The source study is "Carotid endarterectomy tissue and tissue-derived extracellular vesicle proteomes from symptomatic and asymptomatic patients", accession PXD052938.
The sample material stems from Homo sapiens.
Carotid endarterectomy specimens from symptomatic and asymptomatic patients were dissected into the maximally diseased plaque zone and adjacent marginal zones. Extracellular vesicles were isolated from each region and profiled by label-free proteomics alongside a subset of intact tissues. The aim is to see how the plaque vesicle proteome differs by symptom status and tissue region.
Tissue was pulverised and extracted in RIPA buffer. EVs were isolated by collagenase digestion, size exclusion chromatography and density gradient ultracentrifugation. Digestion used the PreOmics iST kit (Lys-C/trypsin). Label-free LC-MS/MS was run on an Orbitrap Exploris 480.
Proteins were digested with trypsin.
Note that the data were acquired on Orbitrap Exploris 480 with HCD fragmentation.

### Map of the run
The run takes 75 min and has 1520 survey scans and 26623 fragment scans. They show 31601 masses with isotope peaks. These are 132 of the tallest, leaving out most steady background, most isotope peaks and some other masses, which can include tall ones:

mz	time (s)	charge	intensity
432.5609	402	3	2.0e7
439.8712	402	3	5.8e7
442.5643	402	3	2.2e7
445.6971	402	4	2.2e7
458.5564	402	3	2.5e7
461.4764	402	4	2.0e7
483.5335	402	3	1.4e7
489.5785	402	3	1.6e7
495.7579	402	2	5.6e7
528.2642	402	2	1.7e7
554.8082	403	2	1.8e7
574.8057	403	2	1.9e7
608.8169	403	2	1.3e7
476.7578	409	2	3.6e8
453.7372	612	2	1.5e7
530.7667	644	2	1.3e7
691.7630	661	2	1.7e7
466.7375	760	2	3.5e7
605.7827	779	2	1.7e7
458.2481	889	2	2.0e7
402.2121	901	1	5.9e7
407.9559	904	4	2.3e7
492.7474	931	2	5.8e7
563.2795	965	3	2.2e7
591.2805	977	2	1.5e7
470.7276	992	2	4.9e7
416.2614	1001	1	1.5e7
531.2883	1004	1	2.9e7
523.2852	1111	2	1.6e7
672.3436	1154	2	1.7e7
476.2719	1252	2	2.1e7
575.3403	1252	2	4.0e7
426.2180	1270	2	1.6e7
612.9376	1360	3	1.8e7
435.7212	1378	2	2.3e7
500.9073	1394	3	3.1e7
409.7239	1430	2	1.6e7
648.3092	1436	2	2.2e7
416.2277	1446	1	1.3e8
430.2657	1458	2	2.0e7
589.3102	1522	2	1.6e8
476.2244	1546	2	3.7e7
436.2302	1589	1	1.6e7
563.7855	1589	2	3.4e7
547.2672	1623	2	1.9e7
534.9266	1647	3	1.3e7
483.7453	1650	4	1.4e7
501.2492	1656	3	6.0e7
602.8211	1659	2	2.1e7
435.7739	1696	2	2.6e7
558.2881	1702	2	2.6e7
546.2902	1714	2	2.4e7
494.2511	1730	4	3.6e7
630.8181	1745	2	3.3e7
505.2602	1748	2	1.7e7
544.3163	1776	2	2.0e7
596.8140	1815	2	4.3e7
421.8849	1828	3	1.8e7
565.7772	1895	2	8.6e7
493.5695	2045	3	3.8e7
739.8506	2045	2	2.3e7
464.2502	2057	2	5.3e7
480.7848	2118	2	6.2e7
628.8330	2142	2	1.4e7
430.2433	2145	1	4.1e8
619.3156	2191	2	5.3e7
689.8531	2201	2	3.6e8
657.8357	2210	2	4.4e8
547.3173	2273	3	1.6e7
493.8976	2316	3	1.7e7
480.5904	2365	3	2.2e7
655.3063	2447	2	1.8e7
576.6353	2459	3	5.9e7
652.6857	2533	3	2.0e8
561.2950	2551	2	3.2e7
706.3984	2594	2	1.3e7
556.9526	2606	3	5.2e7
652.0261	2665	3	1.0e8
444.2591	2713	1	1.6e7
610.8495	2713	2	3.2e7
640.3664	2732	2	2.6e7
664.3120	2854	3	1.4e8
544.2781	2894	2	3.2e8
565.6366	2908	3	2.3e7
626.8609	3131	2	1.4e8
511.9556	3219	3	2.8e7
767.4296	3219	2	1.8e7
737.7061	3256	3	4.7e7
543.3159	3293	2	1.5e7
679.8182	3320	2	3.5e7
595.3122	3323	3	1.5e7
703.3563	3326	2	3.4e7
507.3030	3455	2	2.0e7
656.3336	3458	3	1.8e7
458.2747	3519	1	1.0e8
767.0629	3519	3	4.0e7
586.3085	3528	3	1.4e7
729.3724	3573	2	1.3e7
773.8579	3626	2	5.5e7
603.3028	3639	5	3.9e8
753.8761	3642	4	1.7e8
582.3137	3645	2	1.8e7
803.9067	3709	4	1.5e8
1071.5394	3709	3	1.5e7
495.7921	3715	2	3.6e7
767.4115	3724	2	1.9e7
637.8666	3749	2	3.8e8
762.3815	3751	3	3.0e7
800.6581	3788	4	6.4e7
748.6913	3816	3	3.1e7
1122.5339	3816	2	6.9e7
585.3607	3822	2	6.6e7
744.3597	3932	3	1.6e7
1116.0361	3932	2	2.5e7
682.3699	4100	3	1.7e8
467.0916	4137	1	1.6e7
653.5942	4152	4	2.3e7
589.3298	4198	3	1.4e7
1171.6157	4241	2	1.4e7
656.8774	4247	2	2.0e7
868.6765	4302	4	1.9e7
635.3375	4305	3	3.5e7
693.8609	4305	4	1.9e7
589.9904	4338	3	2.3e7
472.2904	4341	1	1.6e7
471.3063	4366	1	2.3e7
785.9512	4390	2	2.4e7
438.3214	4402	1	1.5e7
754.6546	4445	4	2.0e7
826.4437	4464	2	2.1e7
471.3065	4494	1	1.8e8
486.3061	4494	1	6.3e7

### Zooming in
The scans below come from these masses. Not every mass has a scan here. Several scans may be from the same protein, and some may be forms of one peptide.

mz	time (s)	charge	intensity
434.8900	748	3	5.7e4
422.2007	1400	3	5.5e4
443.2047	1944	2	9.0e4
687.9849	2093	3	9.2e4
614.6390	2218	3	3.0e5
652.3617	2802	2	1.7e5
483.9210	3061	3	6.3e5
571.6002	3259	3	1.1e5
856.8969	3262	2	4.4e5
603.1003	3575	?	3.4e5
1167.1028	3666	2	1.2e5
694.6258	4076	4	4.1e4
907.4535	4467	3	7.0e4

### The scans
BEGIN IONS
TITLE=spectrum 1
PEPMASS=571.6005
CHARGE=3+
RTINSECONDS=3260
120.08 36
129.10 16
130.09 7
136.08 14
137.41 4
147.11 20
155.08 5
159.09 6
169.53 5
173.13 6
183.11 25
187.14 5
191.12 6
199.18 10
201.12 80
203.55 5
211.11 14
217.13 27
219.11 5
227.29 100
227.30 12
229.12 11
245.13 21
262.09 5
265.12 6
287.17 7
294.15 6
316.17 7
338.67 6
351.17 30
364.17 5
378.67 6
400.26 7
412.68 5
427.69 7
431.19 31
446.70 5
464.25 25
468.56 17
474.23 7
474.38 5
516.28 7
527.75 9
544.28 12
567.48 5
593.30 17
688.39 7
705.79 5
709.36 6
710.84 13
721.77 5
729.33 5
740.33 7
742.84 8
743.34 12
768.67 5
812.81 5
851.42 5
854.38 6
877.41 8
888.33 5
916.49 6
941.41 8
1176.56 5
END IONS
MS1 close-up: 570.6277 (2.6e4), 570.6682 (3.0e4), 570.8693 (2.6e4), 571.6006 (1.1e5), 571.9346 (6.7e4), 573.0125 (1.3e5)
Shortlist:
* EVPFADLSNM(+15.99)EIGM(+15.99)K: 99%
Ion assignments: 120.08 F immonium; 129.10 y1-H2O; 130.09 y1-NH3; 147.11 y1; 201.12 a2; 211.11 b2-H2O; 229.12 b2; 287.17 y3-CH4SO; 294.15 y2; 316.17 PFA internal; 351.17 y3; 400.26 y4-CH4SO; 427.69 y7++; 431.19 PFAD internal; 464.25 y4; 516.28 a5; 527.75 y9++; 544.28 b5; 593.30 y5; 710.84 y13-CH4SO++; 740.33 y6; 742.84 y13++; 743.34 y13++ 13C; 854.38 y7; 877.41 y8-CH4SO; 941.41 y8; 1176.56 y11-CH4SO

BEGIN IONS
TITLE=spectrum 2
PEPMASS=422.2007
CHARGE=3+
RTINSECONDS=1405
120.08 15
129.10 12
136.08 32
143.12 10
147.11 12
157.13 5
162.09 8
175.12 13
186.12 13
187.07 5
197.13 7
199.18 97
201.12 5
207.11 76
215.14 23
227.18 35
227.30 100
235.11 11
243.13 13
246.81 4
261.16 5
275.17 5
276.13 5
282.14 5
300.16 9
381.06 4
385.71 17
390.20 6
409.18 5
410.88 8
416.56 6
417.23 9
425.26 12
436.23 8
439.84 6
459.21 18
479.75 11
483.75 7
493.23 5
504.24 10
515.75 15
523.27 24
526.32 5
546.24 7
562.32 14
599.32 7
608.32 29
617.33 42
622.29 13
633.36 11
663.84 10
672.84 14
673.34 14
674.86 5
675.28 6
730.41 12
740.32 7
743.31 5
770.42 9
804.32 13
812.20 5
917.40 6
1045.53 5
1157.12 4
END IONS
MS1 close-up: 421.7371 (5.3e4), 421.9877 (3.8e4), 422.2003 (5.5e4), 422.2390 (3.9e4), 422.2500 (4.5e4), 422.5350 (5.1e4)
Shortlist:
* SFILEEHM(+15.99)DK: 99%
Ion assignments: 120.08 F immonium; 129.10 y1-H2O; 147.11 y1; 207.11 a2; 235.11 b2; 409.18 y3; 459.21 y7++; 483.75 y8-CH4SO++; 493.23 b8-H2O++; 515.75 y8++; 546.24 y4; 675.28 y5; 740.32 y6-CH4SO; 804.32 y6; 917.40 y7

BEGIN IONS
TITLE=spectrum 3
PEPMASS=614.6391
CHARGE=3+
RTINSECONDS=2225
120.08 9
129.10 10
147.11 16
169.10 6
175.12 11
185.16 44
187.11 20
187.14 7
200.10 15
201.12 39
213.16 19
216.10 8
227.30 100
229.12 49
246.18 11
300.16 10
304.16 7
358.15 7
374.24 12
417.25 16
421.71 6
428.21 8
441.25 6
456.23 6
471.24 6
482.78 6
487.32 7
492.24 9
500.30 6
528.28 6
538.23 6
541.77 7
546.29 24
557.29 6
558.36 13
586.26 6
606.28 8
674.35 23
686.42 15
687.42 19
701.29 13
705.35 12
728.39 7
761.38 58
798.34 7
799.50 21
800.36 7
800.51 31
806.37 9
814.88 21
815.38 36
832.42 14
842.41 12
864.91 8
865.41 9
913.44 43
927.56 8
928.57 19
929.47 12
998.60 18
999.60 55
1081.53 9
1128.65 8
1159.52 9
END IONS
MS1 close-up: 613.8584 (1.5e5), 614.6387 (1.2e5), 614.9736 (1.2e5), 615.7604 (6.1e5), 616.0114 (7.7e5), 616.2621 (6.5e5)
Shortlist:
* IVYGHLDDPASQEIER: 99%
Ion assignments: 175.12 y1; 185.16 a2; 213.16 b2; 304.16 y2; 358.15 YGH internal; 417.25 y3; 456.23 y8-H2O++; 471.24 YGHL internal; 528.28 y4-H2O; 546.29 y4; 674.35 y5; 761.38 y6; 806.37 y14-H2O++; 815.38 y14++; 832.42 y7; 864.91 y15++; 865.41 y15++ 13C; 913.44 b8; 929.47 y8; 1081.53 b10; 1159.52 y10

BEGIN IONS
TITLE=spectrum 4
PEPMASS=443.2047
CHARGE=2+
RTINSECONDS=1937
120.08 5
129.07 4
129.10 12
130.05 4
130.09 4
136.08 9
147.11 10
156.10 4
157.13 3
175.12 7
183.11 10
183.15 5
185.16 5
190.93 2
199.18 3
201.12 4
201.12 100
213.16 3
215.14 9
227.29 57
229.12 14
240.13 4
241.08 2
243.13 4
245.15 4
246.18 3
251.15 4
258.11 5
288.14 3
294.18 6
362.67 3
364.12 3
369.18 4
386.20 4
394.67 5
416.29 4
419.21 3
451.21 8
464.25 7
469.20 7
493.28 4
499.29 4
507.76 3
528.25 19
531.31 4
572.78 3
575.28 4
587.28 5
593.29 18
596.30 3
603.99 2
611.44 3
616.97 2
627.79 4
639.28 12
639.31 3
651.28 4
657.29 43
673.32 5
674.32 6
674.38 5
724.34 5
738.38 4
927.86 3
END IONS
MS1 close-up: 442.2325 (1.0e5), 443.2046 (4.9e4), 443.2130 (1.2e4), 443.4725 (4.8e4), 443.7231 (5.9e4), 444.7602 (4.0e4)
Shortlist:
* DLESM(+15.99)FK: 95%
Ion assignments: 120.08 F immonium; 129.10 y1-H2O; 130.09 y1-NH3; 147.11 y1; 201.12 a2; 215.14 LE-CO internal; 229.12 b2; 243.13 LE internal; 294.18 y2; 364.12 ESM(+15.99) internal; 464.25 y4-CH4SO; 528.25 y4; 593.29 y5-CH4SO; 639.28 y5-H2O; 657.29 y5

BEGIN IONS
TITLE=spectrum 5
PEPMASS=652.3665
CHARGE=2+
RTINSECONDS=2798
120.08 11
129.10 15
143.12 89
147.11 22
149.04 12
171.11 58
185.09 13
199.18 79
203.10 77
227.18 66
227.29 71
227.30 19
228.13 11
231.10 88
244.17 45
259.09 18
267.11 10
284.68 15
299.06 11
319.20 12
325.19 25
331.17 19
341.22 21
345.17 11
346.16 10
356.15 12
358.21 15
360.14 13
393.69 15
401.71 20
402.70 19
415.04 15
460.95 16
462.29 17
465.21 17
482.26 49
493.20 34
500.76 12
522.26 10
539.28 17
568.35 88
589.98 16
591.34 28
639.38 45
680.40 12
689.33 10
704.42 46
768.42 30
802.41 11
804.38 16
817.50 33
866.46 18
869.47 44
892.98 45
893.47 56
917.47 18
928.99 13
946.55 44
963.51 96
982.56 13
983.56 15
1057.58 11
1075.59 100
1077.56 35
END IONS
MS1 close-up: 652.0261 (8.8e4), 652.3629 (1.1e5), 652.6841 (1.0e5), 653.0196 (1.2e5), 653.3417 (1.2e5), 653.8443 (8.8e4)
Shortlist:
* LLNPGEYVVTAK: 99%
Ion assignments: 129.10 y1-H2O; 147.11 y1; 199.18 a2; 227.18 b2; 319.20 y3; 325.19 LNP internal; 341.22 b3; 482.26 y9++; 539.28 y10++; 680.40 y6; 866.46 y8; 963.51 y9; 1077.56 y10
Probably mixed in: VAPEEHPVLLTEAPLNPK, 3+, precursor 652.03. Ions: 171.11 b2; 244.17 y2; 358.21 y3; 568.35 y5; 639.38 y6; 768.42 y7; 869.47 y8; 982.56 y9

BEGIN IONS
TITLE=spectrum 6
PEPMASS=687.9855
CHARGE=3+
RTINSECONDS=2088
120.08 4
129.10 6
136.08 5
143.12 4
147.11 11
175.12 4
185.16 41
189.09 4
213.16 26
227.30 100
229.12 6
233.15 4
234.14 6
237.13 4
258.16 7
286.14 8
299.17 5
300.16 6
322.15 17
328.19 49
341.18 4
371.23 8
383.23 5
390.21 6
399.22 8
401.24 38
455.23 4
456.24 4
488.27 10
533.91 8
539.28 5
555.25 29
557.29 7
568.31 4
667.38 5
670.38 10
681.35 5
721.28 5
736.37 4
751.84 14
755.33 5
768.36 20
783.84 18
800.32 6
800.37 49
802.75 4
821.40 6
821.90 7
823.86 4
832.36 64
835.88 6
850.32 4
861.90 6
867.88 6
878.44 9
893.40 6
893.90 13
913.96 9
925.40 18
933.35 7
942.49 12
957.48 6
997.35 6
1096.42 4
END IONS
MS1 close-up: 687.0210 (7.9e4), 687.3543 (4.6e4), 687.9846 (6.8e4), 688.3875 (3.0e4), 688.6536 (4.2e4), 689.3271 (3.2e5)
Shortlist:
* VLDAPGGGSVLVM(+15.99)EHM(+31.99)DMR: 45%
* VLDAPGGGSVLVM(+15.99)EHMDM(+31.99)R: 40%
* none of these: 15%
The site of the modification is ambiguous.
Ion assignments for the leading candidate: 175.12 y1; 185.16 a2; 213.16 b2; 300.16 LDA internal; 328.19 b3; 371.23 a4; 399.22 b4; 455.23 PGGGSV internal; 721.28 y5; 751.84 y14-CH4SO++; 755.33 y13++; 783.84 y14++; 800.37 y15-CH4SO++; 832.36 y15++; 835.88 y16-CH4SO++; 850.32 y6; 867.88 y16++; 893.40 y17-CH4SO++; 925.40 y17++; 933.35 y7-CH4SO; 997.35 y7; 1096.42 y8

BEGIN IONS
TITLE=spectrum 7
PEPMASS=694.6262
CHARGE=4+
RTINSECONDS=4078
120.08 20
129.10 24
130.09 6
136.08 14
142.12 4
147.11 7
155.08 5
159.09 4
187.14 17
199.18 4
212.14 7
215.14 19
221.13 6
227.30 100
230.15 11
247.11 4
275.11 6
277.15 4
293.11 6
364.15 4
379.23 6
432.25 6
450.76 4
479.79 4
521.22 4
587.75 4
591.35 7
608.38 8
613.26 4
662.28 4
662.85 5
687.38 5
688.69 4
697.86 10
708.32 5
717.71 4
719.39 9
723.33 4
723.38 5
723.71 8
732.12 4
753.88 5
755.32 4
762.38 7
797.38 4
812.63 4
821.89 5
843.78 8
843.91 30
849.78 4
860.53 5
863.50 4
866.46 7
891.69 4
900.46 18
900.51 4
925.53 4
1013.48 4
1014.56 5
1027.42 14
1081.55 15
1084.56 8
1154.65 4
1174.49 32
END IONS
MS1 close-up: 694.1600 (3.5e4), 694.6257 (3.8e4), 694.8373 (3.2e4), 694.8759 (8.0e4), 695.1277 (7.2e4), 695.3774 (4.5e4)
Shortlist:
* TKPPLAPGTILYEAELSQFSEDIKK: 90%
Ion assignments: 120.08 F immonium; 129.10 y1-H2O; 130.09 y1-NH3; 136.08 Y immonium; 147.11 y1; 212.14 b2-H2O; 230.15 b2; 364.15 YEA internal; 379.23 PPLA internal; 432.25 b9++; 479.79 b10-H2O++; 591.35 b6-NH3; 608.38 b6; 697.86 y12++; 719.39 y6; 723.38 y19+++; 723.71 y19+++ 13C; 753.88 y13-NH3++; 762.38 y13++; 843.91 y14++; 863.50 b9; 866.46 y7; 900.46 y15++; 1081.55 y9; 1084.56 y19++

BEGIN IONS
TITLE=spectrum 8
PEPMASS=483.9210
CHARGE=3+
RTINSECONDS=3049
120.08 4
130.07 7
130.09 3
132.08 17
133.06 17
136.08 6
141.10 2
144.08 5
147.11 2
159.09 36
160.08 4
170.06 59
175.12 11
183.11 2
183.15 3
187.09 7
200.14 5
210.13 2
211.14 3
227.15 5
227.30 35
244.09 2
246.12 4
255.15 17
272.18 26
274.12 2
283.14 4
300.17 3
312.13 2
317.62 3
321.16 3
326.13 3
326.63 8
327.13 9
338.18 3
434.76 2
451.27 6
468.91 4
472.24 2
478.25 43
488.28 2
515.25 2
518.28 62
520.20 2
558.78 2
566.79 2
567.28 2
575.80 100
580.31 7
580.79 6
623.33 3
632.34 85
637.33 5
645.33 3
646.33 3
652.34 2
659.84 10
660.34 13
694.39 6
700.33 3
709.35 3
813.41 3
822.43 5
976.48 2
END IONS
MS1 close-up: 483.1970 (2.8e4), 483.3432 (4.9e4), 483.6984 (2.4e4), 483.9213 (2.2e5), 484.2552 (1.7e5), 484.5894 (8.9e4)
Shortlist:
* WIDGRLEELYR: 99%
Ion assignments: 136.08 Y immonium; 159.09 W immonium; 175.12 y1; 272.18 a2; 300.17 b2; 321.16 y2-NH3; 338.18 y2; 451.27 y3; 478.25 precursor-NH3+++; 518.28 y8++; 566.79 y9-H2O++; 567.28 y9-NH3++; 575.80 y9++; 580.31 y4; 623.33 y10-H2O++; 632.34 y10++; 709.35 y5; 822.43 y6

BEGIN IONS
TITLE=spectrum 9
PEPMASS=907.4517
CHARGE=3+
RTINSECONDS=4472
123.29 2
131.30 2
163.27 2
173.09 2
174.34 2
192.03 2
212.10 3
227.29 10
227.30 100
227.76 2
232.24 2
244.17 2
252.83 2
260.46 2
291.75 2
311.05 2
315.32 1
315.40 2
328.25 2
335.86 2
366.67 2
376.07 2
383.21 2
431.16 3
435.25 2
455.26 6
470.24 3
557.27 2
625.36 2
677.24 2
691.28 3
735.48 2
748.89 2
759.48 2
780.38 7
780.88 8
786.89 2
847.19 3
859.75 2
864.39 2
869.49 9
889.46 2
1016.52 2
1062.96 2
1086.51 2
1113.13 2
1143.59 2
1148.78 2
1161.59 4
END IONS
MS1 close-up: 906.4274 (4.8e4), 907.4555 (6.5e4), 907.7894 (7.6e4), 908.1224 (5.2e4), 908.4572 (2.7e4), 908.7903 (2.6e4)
Shortlist:
* SFGTTVSPWVVPM(+15.99)DALM(+15.99)PFAVPNPK: 90%
Ion assignments: 244.17 y2; 435.25 y8++; 455.26 y4; 625.36 y6; 780.38 y14++; 780.88 y14++ 13C; 869.49 y8; 1016.52 y9; 1161.59 b11

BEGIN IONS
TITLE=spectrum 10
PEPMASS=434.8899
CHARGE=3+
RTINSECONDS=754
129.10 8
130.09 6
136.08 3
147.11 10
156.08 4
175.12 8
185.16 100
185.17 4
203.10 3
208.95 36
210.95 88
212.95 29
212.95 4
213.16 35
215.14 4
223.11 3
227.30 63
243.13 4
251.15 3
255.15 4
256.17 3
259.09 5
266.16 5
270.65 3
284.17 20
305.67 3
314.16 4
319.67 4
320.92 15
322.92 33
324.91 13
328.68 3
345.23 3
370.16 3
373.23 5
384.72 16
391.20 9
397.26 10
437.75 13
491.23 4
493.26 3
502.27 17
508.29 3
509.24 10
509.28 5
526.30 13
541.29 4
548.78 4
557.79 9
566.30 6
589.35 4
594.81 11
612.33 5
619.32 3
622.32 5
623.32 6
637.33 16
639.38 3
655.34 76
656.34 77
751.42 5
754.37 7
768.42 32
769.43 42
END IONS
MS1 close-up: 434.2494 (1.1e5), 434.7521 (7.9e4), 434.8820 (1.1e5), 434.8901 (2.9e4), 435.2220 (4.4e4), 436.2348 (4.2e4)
Shortlist:
* GGGQEERPFVAR: 90%
Ion assignments: 175.12 y1; 345.23 y3; 373.23 y6++; 437.75 y7++; 493.26 y8-H2O++; 502.27 y8++; 557.79 y9-NH3++; 566.30 y9++; 589.35 y5; 594.81 y10++; 623.32 y11++

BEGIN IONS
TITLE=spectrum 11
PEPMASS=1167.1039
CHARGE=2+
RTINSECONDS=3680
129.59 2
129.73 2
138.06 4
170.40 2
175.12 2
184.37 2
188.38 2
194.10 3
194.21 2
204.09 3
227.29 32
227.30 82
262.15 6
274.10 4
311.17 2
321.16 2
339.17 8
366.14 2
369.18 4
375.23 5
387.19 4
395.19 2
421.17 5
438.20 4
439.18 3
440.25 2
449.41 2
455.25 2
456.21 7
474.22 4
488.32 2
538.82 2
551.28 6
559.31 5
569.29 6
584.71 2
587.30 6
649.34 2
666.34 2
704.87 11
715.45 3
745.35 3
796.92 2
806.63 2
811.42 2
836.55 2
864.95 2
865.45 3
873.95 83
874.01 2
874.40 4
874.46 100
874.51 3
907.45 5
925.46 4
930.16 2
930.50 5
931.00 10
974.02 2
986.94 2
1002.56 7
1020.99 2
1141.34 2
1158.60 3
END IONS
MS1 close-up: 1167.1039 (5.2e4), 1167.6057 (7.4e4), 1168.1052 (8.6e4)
Shortlist:
* GESLSLPGPSPPPDGTEQVIISR: 99%
Ion assignments: 175.12 y1; 262.15 y2; 274.10 b3; 339.17 PGPS internal; 369.18 b4-H2O; 375.23 y3; 387.19 b4; 456.21 b5-H2O; 474.22 b5; 488.32 y4; 559.31 a6; 569.29 b6-H2O; 587.30 b6; 666.34 b7-H2O; 704.87 y13++; 715.45 y6; 796.92 y15++; 864.95 y17-H2O++; 865.45 y17-H2O++ 13C; 873.95 y17++; 874.46 y17++ 13C; 907.45 b10-H2O; 925.46 b10; 930.50 y18++; 931.00 y18++ 13C; 974.02 y19++; 1002.56 y9; 1158.60 precursor-NH3++

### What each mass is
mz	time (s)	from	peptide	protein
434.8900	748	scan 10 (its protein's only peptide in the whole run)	GGGQEERPFVAR	FN3KRP (rests on one peptide)
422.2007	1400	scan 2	SFILEEHM(+15.99)DK	HIBCH
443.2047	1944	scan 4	DLESM(+15.99)FK	EFHD1
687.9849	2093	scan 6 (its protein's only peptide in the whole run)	VLDAPGGGSVLVM(+15.99)EHM(+31.99)DMR (site uncertain)	FN3KRP (rests on one peptide)
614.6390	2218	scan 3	IVYGHLDDPASQEIER	ACO2
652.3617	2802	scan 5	LLNPGEYVVTAK	CPXM2
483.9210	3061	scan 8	WIDGRLEELYR	PPP1R14A
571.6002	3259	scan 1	EVPFADLSNM(+15.99)EIGM(+15.99)K	ILK
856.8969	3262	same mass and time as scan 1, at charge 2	EVPFADLSNM(+15.99)EIGM(+15.99)K	ILK
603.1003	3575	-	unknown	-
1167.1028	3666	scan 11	GESLSLPGPSPPPDGTEQVIISR	NIBAN1
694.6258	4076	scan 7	TKPPLAPGTILYEAELSQFSEDIKK	NIBAN1
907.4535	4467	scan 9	SFGTTVSPWVVPM(+15.99)DALM(+15.99)PFAVPNPK	FAH

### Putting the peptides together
- Scans 6 and 10: 2 peptides of Ketosamine-3-kinase (FN3KRP, Q9HA64). These scans cover residues 76-94 and 131-142 of its 309 residues.
- Scans 7 and 11: 2 peptides of Protein Niban 1 (NIBAN1, Q9BZQ8). These scans cover residues 61-85 and 637-659 of its 928 residues.